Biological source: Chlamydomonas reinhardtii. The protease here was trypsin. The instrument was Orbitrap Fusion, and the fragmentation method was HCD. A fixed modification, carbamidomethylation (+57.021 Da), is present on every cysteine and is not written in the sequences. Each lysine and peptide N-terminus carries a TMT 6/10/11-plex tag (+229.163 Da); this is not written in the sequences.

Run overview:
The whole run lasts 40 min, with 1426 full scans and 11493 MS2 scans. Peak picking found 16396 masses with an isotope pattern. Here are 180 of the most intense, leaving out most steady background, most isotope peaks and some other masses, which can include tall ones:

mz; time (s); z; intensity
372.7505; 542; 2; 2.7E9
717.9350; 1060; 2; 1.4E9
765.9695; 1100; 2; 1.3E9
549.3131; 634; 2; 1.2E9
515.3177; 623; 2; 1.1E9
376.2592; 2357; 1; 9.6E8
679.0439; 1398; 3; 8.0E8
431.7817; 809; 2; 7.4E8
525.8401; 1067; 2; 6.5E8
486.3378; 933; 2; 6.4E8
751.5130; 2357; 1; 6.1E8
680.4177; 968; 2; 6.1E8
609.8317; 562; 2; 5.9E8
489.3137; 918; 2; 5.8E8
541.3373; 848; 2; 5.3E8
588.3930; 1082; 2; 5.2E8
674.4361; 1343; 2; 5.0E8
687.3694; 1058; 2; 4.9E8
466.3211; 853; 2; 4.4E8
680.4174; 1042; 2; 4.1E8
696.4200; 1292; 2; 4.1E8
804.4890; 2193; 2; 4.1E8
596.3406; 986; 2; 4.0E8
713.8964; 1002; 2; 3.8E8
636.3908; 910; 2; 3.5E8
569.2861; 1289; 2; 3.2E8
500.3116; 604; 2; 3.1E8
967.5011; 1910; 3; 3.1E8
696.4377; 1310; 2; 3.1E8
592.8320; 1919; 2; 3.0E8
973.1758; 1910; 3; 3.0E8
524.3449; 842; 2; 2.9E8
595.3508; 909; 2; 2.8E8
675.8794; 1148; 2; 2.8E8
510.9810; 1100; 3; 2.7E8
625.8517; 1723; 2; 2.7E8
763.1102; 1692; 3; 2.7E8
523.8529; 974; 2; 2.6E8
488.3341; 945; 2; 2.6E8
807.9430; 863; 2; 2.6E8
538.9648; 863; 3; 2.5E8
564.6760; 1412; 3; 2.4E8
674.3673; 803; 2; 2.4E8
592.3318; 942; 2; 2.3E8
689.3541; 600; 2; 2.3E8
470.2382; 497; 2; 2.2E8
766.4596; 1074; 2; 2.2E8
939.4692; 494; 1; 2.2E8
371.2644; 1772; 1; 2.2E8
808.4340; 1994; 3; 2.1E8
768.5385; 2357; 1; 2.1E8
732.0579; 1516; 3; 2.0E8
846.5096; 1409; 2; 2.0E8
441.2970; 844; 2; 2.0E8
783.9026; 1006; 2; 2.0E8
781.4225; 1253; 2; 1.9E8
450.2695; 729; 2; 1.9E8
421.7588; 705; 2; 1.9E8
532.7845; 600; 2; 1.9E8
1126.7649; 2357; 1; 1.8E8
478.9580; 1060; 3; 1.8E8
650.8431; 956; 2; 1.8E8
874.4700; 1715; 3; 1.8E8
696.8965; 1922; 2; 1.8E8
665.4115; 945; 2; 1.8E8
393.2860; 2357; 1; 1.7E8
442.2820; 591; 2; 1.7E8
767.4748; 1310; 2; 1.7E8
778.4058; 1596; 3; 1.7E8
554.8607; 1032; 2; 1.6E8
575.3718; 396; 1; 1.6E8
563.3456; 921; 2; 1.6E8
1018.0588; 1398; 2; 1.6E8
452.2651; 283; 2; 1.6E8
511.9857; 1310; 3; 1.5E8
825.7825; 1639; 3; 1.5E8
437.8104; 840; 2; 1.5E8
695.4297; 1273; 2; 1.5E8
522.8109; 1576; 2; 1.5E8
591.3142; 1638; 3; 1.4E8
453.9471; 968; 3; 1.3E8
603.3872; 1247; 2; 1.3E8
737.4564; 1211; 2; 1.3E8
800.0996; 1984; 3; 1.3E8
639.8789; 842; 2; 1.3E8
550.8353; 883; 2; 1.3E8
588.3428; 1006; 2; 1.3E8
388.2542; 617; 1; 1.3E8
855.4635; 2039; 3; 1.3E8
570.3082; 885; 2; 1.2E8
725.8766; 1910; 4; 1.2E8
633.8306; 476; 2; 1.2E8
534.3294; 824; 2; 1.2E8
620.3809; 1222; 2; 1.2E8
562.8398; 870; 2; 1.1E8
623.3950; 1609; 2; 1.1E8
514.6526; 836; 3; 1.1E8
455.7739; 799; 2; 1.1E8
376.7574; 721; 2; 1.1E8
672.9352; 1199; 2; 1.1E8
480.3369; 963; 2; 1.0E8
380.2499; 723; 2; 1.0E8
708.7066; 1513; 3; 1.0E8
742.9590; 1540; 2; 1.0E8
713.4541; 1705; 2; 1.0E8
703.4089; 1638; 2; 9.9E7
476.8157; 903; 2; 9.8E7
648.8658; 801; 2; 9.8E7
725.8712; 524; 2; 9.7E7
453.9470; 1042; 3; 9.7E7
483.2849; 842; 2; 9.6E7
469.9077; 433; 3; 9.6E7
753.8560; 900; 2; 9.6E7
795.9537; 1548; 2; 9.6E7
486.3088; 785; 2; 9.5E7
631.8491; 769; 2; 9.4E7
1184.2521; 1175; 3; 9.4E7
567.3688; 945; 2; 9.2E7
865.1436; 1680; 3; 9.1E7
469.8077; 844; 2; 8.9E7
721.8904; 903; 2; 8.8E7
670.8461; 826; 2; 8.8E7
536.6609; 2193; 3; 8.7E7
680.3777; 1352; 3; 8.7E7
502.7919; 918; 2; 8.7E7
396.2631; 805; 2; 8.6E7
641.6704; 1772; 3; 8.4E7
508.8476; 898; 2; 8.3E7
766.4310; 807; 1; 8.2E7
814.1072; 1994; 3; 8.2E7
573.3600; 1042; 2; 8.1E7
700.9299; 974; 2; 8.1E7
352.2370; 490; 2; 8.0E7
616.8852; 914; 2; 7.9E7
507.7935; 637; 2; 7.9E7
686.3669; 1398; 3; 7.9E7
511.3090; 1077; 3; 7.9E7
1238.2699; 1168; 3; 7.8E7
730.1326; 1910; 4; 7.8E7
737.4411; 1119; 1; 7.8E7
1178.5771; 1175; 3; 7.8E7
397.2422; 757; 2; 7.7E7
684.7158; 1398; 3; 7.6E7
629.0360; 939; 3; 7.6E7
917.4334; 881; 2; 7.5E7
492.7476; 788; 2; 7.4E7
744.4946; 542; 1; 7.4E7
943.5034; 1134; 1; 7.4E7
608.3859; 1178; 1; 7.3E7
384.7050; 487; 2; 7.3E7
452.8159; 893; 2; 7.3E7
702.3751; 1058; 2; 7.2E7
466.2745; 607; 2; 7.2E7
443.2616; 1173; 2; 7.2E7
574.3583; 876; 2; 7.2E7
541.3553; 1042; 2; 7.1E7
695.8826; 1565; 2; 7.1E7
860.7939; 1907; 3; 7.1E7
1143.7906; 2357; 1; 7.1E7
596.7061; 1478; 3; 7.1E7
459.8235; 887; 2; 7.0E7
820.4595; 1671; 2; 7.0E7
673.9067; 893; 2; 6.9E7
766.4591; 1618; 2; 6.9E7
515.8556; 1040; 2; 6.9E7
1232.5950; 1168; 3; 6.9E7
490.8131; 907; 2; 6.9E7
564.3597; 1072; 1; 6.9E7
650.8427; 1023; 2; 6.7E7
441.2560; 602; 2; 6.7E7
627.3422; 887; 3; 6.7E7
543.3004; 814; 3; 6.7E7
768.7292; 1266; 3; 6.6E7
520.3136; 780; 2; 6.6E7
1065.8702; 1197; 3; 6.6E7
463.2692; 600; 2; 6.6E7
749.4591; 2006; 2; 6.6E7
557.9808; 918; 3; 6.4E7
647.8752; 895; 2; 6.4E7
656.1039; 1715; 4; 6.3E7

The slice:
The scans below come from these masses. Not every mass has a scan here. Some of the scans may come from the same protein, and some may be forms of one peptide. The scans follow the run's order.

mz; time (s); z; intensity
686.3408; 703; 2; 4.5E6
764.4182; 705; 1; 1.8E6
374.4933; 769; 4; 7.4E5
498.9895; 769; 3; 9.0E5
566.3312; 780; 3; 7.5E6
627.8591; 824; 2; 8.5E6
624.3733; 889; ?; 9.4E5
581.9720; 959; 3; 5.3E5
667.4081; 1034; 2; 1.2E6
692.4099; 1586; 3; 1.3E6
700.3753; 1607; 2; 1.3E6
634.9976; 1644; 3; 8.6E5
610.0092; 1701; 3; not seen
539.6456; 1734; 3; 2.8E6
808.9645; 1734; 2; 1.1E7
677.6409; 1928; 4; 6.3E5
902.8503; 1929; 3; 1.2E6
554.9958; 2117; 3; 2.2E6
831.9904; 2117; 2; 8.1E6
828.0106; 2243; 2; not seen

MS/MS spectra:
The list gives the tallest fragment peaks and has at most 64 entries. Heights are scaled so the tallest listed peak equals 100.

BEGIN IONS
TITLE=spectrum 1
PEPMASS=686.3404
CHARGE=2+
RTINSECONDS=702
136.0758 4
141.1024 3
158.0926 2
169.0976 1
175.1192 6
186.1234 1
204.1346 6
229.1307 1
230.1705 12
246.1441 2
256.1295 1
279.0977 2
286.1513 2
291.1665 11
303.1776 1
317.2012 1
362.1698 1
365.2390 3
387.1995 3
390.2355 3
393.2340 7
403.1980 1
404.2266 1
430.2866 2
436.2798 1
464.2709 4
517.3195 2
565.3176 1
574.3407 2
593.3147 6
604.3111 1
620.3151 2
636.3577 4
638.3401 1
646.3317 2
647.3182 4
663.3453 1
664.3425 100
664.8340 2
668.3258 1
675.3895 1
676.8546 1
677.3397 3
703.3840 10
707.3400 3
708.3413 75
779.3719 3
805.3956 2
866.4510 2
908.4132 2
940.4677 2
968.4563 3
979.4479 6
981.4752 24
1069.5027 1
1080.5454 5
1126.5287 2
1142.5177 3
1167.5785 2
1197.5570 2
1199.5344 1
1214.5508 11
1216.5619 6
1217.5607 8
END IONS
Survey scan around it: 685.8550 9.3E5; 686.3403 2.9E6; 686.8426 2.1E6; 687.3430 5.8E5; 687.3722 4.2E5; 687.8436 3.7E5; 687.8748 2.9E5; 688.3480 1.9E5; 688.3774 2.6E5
Candidate: YAEDPYTGAR, probability 0.99
From: Coatomer subunit alpha (CHLRE_13g565850v5, A0A2K3CZA0)
Fragment matches:
175.1192  y1
303.1776  y3
404.2266  y4
664.3425  y6
779.3719  y7
908.4132  y8
979.4479  y9
393.2340  b1
464.2709  b2
593.3147  b3
708.3413  b4
805.3956  b5
968.4563  b6
1069.5027  b7
1126.5287  b8
1197.5570  b9
158.0926  y1-NH3
229.1307  y2-NH3
286.1513  y3-NH3
387.1995  y4-NH3
646.3317  y6-H2O
647.3182  y6-NH3
365.2390  a1
436.2798  a2
565.3176  a3
940.4677  a6
677.3397  precursor-H2O++
362.1698  internal-PYT
136.0758  immonium Y
230.1705  whole tag

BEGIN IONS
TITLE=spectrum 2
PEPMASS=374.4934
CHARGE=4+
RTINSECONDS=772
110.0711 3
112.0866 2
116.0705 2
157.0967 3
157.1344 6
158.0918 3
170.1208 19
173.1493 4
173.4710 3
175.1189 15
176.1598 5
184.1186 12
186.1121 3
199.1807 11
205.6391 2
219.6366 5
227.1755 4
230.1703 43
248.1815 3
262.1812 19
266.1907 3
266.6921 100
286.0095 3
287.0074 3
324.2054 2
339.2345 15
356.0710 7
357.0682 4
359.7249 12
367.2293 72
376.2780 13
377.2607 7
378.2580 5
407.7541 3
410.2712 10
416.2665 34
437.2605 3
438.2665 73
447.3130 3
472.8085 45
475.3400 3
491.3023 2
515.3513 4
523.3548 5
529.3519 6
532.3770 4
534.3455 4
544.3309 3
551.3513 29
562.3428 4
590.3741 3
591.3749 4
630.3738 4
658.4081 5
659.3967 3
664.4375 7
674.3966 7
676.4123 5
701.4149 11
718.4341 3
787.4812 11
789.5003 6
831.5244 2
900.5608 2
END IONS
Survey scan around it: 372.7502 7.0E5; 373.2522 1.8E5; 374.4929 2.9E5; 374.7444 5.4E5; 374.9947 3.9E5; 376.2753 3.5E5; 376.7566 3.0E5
Candidate: HAIIIADKR, probability 0.99
From: Coatomer subunit alpha (CHLRE_13g565850v5, A0A2K3CZA0)
Fragment matches:
175.1189  y1
532.3770  y2
266.6921  y2++
324.2054  y3++
718.4341  y4
359.7249  y4++
831.5244  y5
416.2665  y5++
472.8085  y6++
529.3519  y7++
367.2293  b1
184.1186  b1++
438.2665  b2
219.6366  b2++
551.3513  b3
664.4375  b4
158.0918  y1-NH3
515.3513  y2-NH3
630.3738  y3-NH3
701.4149  y4-NH3
407.7541  y5-NH3++
339.2345  a1
410.2712  a2
523.3548  a3
199.1807  internal-II-CO
227.1755  internal-II
544.3309  internal-ADK
110.0711  immonium H
112.0866  immonium R-NH3
230.1703  whole tag

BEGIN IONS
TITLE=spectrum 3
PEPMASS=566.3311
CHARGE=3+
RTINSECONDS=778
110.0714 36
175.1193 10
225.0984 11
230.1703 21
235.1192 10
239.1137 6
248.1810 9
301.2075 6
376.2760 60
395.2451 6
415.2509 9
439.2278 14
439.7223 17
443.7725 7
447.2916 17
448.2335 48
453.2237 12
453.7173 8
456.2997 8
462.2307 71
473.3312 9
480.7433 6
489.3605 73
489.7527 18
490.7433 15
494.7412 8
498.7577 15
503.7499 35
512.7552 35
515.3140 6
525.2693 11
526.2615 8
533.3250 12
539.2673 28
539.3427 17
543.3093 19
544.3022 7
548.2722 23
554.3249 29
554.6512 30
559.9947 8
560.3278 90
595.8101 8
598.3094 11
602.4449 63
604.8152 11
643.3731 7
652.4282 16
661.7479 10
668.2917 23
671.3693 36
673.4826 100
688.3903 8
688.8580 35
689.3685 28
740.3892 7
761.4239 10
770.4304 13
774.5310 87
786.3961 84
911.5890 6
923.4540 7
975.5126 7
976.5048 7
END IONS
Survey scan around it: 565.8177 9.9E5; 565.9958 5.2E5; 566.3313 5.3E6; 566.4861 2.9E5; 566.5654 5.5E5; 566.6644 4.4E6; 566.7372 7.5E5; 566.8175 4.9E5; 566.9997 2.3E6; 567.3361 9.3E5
Candidate: ANQQN[+0.9840]HTALLK, probability 0.99
From: Uncharacterized protein (CHLRE_10g459250v5, A8I0Y2)
Fragment matches:
376.2760  y1
489.3605  y2
602.4449  y3
673.4826  y4
774.5310  y5
911.5890  y6
456.2997  y6++
301.2075  b1
415.2509  b2
543.3093  b3
671.3693  b4
786.3961  b5
923.4540  b6
462.2307  b6++
512.7552  b7++
548.2722  b8++
604.8152  b9++
447.2916  y6-H2O++
453.2237  b6-H2O++
453.7173  b6-NH3++
503.7499  b7-H2O++
539.2673  b8-H2O++
595.8101  b9-H2O++
515.3140  a3
643.3731  a4
560.3278  precursor-H2O+++
239.1137  internal-HT
110.0714  immonium H
230.1703  whole tag

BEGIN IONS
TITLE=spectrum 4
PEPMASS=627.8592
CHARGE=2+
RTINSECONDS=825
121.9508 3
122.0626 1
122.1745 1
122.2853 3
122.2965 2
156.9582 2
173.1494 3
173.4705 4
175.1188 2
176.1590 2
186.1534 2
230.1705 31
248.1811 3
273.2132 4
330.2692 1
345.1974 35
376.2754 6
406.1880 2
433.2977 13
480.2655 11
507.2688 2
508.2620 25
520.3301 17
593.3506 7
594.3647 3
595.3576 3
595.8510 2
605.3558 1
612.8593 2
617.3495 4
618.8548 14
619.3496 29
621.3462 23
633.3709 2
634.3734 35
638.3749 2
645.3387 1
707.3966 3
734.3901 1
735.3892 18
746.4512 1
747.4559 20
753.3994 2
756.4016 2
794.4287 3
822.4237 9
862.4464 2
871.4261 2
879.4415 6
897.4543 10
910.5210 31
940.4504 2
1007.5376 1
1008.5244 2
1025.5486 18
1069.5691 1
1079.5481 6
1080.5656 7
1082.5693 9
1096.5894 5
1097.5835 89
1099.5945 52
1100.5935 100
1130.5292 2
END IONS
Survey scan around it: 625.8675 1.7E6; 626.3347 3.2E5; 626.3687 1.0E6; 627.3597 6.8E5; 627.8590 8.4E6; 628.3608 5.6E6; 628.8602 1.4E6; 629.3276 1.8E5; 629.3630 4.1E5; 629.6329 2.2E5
Candidate: DYLNSGK, probability 0.99
From: WSC domain-containing protein (CHLRE_10g427800v5, A0A2K3D9L8)
Fragment matches:
376.2754  y1
433.2977  y2
520.3301  y3
634.3734  y4
747.4559  y5
910.5210  y6
345.1974  b1
508.2620  b2
621.3462  b3
735.3892  b4
822.4237  b5
879.4415  b6
617.3495  y4-NH3
480.2655  a2
593.3506  a3
707.3966  a4
794.4287  a5
618.8548  precursor-H2O++
619.3496  precursor-NH3++
230.1705  whole tag

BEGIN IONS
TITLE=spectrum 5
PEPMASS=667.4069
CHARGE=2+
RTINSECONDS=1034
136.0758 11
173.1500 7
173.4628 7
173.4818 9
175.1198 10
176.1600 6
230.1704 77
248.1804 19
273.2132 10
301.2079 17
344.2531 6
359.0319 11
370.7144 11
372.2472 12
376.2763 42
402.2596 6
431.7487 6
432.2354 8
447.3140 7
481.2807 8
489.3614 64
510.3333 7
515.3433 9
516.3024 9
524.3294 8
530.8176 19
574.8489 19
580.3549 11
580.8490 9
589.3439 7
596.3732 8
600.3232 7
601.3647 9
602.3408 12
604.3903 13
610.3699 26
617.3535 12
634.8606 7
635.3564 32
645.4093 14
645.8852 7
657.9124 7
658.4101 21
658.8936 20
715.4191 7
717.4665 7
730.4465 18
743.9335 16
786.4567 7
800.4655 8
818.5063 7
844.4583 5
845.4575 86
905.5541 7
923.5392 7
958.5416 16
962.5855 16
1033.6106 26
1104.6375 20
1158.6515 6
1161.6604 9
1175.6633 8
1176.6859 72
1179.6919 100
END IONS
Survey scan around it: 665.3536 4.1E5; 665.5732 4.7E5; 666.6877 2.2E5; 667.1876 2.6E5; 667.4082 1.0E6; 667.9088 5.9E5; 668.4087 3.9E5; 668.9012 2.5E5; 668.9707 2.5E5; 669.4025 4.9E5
Candidate: AAGSTIDIK, probability 0.99
From: Uncharacterized protein (CHLRE_06g278211v5, A8J8Z0)
Fragment matches:
376.2763  y1
489.3614  y2
604.3903  y3
717.4665  y4
905.5541  y6
962.5855  y7
1033.6106  y8
301.2079  b1
372.2472  b2
516.3024  b4
617.3535  b5
845.4575  b7
958.5416  b8
273.2132  a1
344.2531  a2
658.4101  precursor-H2O++
658.8936  precursor-NH3++
230.1704  whole tag

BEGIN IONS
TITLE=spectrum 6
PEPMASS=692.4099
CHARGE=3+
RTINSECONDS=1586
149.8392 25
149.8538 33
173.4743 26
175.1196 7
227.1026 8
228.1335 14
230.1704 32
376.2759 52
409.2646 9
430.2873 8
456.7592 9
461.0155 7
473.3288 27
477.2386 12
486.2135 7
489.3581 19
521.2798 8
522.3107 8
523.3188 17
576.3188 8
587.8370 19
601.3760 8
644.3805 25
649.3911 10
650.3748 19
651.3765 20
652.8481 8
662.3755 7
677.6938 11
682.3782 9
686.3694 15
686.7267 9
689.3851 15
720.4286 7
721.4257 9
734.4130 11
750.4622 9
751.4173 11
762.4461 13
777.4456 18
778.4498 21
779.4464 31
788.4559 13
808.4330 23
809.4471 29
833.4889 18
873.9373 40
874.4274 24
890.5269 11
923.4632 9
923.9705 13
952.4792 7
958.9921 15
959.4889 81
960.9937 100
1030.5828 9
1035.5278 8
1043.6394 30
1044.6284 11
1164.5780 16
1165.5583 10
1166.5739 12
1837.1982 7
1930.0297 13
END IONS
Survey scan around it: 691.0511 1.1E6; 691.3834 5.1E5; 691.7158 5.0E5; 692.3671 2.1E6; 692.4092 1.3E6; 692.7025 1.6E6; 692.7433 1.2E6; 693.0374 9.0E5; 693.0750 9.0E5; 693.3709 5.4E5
Candidate: KTEIDEIVLVGGSTR, probability 0.90
From: Uncharacterized protein (CHLRE_02g080600v5, A0A2K3E0I1)
Fragment matches:
175.1196  y1
477.2386  y5
576.3188  y6
689.3851  y7
788.4559  y8
1030.5828  y10
409.2646  b3++
523.3188  b5++
587.8370  b6++
644.3805  b7++
750.4622  b9++
686.7267  precursor-NH3+++
230.1704  whole tag

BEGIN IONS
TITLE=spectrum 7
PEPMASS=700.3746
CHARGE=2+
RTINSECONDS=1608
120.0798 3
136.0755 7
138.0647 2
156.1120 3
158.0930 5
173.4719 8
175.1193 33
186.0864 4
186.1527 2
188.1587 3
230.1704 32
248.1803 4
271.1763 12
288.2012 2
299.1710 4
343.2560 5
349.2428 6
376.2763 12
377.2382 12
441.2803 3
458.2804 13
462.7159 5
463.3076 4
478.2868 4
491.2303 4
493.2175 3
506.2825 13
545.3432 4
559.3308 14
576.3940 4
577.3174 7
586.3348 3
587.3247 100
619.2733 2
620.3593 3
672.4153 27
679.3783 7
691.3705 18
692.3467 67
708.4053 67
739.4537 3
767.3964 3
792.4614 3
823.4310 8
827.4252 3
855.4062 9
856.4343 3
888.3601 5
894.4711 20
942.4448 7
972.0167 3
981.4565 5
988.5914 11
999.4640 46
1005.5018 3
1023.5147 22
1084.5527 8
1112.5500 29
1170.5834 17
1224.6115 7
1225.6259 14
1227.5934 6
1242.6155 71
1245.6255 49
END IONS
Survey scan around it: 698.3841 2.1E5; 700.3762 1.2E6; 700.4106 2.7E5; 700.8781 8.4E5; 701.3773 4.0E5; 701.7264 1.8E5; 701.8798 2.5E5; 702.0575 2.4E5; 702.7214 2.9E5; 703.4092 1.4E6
Candidate: FEADYSGLLR, probability 0.99
From: Uncharacterized protein (CHLRE_10g439900v5, A0A2K3DAF7)
Fragment matches:
175.1193  y1
288.2012  y2
545.3432  y5
708.4053  y6
823.4310  y7
894.4711  y8
1023.5147  y9
377.2382  b1
506.2825  b2
577.3174  b3
692.3467  b4
855.4062  b5
942.4448  b6
999.4640  b7
1112.5500  b8
1225.6259  b9
158.0930  y1-NH3
271.1763  y2-NH3
441.2803  y4-NH3
1005.5018  y9-H2O
981.4565  b7-H2O
349.2428  a1
478.2868  a2
1084.5527  a8
691.3705  precursor-H2O++
120.0798  immonium F
136.0755  immonium Y
230.1704  whole tag

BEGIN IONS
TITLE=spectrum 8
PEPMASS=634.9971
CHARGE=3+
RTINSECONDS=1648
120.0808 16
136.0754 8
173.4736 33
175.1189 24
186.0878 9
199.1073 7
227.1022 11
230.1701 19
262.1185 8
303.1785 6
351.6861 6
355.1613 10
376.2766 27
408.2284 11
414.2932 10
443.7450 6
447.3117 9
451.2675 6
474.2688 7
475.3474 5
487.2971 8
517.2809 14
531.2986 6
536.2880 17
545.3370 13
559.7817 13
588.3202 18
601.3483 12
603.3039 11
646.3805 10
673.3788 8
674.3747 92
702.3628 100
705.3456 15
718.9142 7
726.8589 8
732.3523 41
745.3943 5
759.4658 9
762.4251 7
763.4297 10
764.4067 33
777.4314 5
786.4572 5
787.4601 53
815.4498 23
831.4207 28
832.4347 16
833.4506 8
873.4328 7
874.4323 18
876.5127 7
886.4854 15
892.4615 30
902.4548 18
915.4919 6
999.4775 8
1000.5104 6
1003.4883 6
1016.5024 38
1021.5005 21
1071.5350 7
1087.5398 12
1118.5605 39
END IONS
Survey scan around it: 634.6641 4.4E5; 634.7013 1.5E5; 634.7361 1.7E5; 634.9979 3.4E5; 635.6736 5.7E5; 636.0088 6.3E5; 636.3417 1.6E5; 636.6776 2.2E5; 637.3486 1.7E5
Candidate: TGEANLANAVEELGER via the M+1 peak, probability 0.99
From: Uncharacterized protein (CHLRE_18g749797v5, A0A2K3CNK3)
Fragment matches:
175.1189  y1
474.2688  y4
603.3039  y5
732.3523  y6
831.4207  y7
902.4548  y8
1016.5024  y9
1087.5398  y10
517.2809  b3
588.3202  b4
702.3628  b5
815.4498  b6
886.4854  b7
999.4775  y9-NH3
230.1701  whole tag

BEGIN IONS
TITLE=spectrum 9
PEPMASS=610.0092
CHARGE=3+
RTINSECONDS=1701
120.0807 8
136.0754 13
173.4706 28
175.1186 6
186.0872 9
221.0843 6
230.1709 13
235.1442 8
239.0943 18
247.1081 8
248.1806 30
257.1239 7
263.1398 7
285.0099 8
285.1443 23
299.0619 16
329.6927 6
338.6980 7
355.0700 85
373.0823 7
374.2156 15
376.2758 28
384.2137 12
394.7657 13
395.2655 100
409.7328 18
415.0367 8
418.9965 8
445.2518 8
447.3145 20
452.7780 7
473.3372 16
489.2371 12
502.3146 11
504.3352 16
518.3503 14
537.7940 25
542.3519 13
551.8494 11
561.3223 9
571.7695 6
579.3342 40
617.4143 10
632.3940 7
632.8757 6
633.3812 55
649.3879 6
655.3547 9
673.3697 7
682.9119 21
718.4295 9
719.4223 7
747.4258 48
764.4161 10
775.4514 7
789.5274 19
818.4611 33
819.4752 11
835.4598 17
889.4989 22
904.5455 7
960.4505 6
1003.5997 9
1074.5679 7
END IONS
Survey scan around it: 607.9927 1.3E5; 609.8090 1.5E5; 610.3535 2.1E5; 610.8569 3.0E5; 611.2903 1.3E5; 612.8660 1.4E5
Candidate: AAAGNGGPAEREAAK, probability 0.60
Fragment matches:
376.2758  y1
447.3145  y2
518.3503  y3
579.3342  y9++
764.4161  y14++
230.1709  whole tag

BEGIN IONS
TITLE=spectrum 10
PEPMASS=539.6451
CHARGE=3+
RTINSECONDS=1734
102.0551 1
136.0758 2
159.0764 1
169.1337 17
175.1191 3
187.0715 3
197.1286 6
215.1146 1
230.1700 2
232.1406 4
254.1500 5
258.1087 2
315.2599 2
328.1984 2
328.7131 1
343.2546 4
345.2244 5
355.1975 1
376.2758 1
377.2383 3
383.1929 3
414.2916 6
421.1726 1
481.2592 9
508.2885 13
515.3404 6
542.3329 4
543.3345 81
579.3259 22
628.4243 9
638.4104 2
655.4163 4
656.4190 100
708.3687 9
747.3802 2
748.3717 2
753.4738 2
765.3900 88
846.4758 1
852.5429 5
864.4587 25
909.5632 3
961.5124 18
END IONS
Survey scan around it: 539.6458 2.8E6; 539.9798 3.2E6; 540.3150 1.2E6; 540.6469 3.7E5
Candidate: IAEIPVGEAYLGR, probability 0.99
From: ATP synthase subunit alpha, chloroplastic (atpA, P26526)
Fragment matches:
175.1191  y1
232.1406  y2
345.2244  y3
508.2885  y4
579.3259  y5
708.3687  y6
765.3900  y7
864.4587  y8
961.5124  y9
481.2592  y9++
343.2546  b1
414.2916  b2
543.3345  b3
656.4190  b4
753.4738  b5
852.5429  b6
909.5632  b7
215.1146  y2-NH3
328.1984  y3-NH3
747.3802  y7-H2O
638.4104  b4-H2O
315.2599  a1
515.3404  a3
628.4243  a4
159.0764  internal-GE-CO
169.1337  internal-PV-CO
187.0715  internal-GE
197.1286  internal-PV
254.1500  internal-PVG
258.1087  internal-GEA
383.1929  internal-PVGE
421.1726  internal-GEAY
102.0551  immonium E
136.0758  immonium Y
230.1700  whole tag

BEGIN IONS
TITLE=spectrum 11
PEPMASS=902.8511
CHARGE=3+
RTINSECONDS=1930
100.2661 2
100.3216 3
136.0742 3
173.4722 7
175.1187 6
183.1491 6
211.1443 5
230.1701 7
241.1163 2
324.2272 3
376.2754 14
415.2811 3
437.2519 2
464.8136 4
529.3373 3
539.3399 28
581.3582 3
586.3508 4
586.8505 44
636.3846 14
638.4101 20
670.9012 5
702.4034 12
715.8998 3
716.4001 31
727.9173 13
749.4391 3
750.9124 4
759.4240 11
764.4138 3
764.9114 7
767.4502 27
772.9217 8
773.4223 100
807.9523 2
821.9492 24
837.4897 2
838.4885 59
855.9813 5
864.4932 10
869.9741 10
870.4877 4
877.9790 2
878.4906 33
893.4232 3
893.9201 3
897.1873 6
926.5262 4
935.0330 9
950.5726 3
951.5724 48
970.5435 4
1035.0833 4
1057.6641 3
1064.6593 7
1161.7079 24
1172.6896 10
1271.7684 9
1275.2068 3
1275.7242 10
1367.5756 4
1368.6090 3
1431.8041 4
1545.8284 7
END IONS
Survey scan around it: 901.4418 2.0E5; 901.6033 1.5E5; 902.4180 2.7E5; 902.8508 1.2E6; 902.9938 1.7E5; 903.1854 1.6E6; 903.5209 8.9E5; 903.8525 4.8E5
Candidate: LKEVEDVCNPIIAEVYK, probability 0.99
From: Uncharacterized protein (CHLRE_02g080600v5, A0A2K3E0I1)
Fragment matches:
376.2754  y1
539.3399  y2
638.4101  y3
767.4502  y4
838.4885  y5
951.5724  y6
1064.6593  y7
1161.7079  y8
581.3582  y8++
415.2811  b3++
464.8136  b4++
1057.6641  b5
529.3373  b5++
1172.6896  b6
586.8505  b6++
1271.7684  b7
636.3846  b7++
1431.8041  b8
716.4001  b8++
1545.8284  b9
773.4223  b9++
821.9492  b10++
878.4906  b11++
935.0330  b12++
970.5435  b13++
749.4391  y4-H2O
764.4138  b9-H2O++
764.9114  b9-NH3++
869.9741  b11-NH3++
926.5262  b12-NH3++
183.1491  internal-PI-CO
211.1443  internal-PI
324.2272  internal-PII
136.0742  immonium Y
230.1701  whole tag

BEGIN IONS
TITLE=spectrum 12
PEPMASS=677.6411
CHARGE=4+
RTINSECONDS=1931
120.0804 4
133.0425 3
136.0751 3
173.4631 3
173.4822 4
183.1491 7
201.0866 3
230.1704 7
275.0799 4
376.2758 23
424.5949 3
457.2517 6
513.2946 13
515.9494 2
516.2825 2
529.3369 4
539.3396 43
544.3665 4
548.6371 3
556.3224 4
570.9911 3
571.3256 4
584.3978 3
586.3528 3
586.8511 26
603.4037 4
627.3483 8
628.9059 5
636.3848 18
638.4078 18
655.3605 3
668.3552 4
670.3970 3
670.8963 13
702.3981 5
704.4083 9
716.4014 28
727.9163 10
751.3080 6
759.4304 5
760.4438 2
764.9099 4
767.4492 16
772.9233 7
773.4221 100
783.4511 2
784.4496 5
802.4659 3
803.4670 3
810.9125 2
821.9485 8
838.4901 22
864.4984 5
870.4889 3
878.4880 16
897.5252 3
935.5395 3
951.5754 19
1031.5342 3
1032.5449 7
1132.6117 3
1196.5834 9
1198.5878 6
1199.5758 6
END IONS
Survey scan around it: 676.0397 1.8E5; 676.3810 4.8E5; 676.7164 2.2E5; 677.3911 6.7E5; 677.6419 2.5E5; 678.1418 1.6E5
Candidate: LKEVEDVCNPIIAEVYK via the M+1 peak, probability 0.99
From: Uncharacterized protein (CHLRE_02g080600v5, A0A2K3E0I1)
Fragment matches:
376.2758  y1
539.3396  y2
638.4078  y3
767.4492  y4
838.4901  y5
951.5754  y6
529.3369  b5++
586.8511  b6++
636.3848  b7++
716.4014  b8++
773.4221  b9++
821.9485  b10++
878.4880  b11++
764.9099  b9-NH3++
201.0866  internal-AE
275.0799  internal-CN
133.0425  immonium C(cam)
136.0751  immonium Y
230.1704  whole tag

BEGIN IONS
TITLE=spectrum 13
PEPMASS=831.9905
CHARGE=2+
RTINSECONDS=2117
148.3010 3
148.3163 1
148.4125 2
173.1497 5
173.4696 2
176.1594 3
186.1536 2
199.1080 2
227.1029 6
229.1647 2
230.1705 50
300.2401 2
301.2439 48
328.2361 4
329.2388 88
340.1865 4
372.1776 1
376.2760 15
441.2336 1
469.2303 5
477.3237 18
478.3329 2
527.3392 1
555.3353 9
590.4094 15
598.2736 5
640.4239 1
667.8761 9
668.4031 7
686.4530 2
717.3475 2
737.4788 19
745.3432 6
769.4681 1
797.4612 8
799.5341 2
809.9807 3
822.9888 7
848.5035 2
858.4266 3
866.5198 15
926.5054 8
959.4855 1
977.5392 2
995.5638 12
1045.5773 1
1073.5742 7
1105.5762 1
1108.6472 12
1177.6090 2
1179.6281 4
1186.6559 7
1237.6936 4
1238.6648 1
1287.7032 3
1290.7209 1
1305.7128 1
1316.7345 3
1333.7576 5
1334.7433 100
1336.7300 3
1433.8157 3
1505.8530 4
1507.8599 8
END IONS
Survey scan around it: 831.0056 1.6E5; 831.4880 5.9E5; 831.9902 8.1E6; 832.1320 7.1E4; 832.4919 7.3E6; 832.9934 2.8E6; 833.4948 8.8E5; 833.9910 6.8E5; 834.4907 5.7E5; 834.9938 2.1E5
Candidate: VPELEEFLTK, probability 0.99
From: Intraflagellar transport protein 56 (DYF13, A8JA42)
Fragment matches:
376.2760  y1
477.3237  y2
590.4094  y3
737.4788  y4
866.5198  y5
995.5638  y6
1108.6472  y7
1237.6936  y8
1334.7433  y9
667.8761  y9++
329.2388  b1
555.3353  b3
797.4612  b5
926.5054  b6
1073.5742  b7
1186.6559  b8
1287.7032  b9
848.5035  y5-H2O
1316.7345  y9-H2O
301.2439  a1
527.3392  a3
769.4681  a5
1045.5773  a7
822.9888  precursor-H2O++
199.1080  internal-PE-CO
227.1029  internal-PE
340.1865  internal-PEL
372.1776  internal-ELE
469.2303  internal-PELE
598.2736  internal-PELEE
745.3432  internal-PELEEF
230.1705  whole tag

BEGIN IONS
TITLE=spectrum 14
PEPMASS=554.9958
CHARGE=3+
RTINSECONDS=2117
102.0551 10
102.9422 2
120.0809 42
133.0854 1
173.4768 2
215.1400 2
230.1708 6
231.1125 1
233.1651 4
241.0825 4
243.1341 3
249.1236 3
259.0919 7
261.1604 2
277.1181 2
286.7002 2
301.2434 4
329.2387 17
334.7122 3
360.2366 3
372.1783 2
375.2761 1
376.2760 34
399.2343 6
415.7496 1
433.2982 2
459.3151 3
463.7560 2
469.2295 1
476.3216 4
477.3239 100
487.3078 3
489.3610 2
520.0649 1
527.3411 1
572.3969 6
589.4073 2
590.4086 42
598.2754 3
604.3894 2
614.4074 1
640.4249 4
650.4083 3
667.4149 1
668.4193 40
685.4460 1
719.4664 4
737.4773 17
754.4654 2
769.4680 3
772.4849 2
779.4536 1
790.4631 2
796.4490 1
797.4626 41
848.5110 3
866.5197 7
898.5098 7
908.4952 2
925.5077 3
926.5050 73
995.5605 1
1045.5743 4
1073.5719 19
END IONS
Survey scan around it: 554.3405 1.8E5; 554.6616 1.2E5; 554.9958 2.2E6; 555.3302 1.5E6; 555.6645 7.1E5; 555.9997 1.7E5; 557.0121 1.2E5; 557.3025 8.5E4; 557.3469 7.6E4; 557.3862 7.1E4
The same neutral mass as scan 13, in a different charge state and at about the same time. The peaks in common include that scan's b6, b7, y1, y2, y3, y4, y5 and y6.
Candidate: VPELEEFLTK, probability 0.99
From: Intraflagellar transport protein 56 (DYF13, A8JA42)
Fragment matches:
376.2760  y1
477.3239  y2
590.4086  y3
737.4773  y4
866.5197  y5
995.5605  y6
329.2387  b1
668.4193  b4
797.4626  b5
926.5050  b6
1073.5719  b7
459.3151  y2-H2O
572.3969  y3-H2O
286.7002  y3-H2O++
719.4664  y4-H2O
360.2366  y4-H2O++
848.5110  y5-H2O
650.4083  b4-H2O
779.4536  b5-H2O
908.4952  b6-H2O
301.2434  a1
527.3411  a3
640.4249  a4
769.4680  a5
898.5098  a6
1045.5743  a7
215.1400  internal-LT
233.1651  internal-FL-CO
241.0825  internal-EE-H2O
243.1341  internal-EL
249.1236  internal-EF-CO
259.0919  internal-EE
261.1604  internal-FL
277.1181  internal-EF
372.1783  internal-ELE
469.2295  internal-PELE
598.2754  internal-PELEE
102.0551  immonium E
120.0809  immonium F
230.1708  whole tag

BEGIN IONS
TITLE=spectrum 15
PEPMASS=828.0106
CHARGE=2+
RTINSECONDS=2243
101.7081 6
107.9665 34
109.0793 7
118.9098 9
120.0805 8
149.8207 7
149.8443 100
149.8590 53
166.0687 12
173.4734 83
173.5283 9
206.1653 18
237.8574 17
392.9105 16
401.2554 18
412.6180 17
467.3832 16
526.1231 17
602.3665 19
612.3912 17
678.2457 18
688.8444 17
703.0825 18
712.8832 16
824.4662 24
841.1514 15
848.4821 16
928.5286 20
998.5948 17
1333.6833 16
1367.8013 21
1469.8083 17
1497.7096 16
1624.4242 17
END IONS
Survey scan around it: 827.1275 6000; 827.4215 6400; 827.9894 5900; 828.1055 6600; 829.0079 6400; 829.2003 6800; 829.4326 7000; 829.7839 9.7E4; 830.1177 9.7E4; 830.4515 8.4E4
Candidate: no reliable match

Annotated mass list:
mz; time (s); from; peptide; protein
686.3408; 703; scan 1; YAEDPYTGAR; Coatomer subunit alpha (A0A2K3CZA0)
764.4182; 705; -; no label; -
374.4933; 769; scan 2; HAIIIADKR; Coatomer subunit alpha (A0A2K3CZA0)
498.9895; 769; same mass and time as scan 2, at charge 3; HAIIIADKR; Coatomer subunit alpha (A0A2K3CZA0)
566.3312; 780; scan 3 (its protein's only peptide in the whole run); ANQQN[+0.9840]HTALLK; Uncharacterized protein (A8I0Y2) (rests on one peptide)
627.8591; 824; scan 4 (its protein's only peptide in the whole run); DYLNSGK; WSC domain-containing protein (A0A2K3D9L8) (rests on one peptide)
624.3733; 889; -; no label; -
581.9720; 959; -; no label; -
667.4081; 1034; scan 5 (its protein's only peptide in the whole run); AAGSTIDIK; Uncharacterized protein (A8J8Z0) (rests on one peptide)
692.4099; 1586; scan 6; KTEIDEIVLVGGSTR; Uncharacterized protein (A0A2K3E0I1)
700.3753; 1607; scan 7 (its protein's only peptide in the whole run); FEADYSGLLR; Uncharacterized protein (A0A2K3DAF7) (rests on one peptide)
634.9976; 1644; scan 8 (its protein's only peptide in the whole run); TGEANLANAVEELGER via the M+1 peak; Uncharacterized protein (A0A2K3CNK3) (rests on one peptide)
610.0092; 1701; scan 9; AAAGNGGPAEREAAK (uncertain); -
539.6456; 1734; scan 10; IAEIPVGEAYLGR; atpA
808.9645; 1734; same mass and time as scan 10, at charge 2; IAEIPVGEAYLGR; atpA
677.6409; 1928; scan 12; LKEVEDVCNPIIAEVYK via the M+1 peak; Uncharacterized protein (A0A2K3E0I1)
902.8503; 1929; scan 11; LKEVEDVCNPIIAEVYK; Uncharacterized protein (A0A2K3E0I1)
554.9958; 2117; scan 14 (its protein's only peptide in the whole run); VPELEEFLTK; DYF13 (rests on one peptide)
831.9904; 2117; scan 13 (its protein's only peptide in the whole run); VPELEEFLTK; DYF13 (rests on one peptide)
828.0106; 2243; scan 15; no label; -

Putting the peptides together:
- Scans 1 and 2: 2 peptides of Coatomer subunit alpha (CHLRE_13g565850v5, A0A2K3CZA0). These scans cover residues 512-520 and 1202-1211 of its 1245 residues.
- Scans 6, 11 and 12: 2 peptides of Uncharacterized protein (CHLRE_02g080600v5, A0A2K3E0I1). These scans cover residues 380-394 and 647-663 of its 686 residues.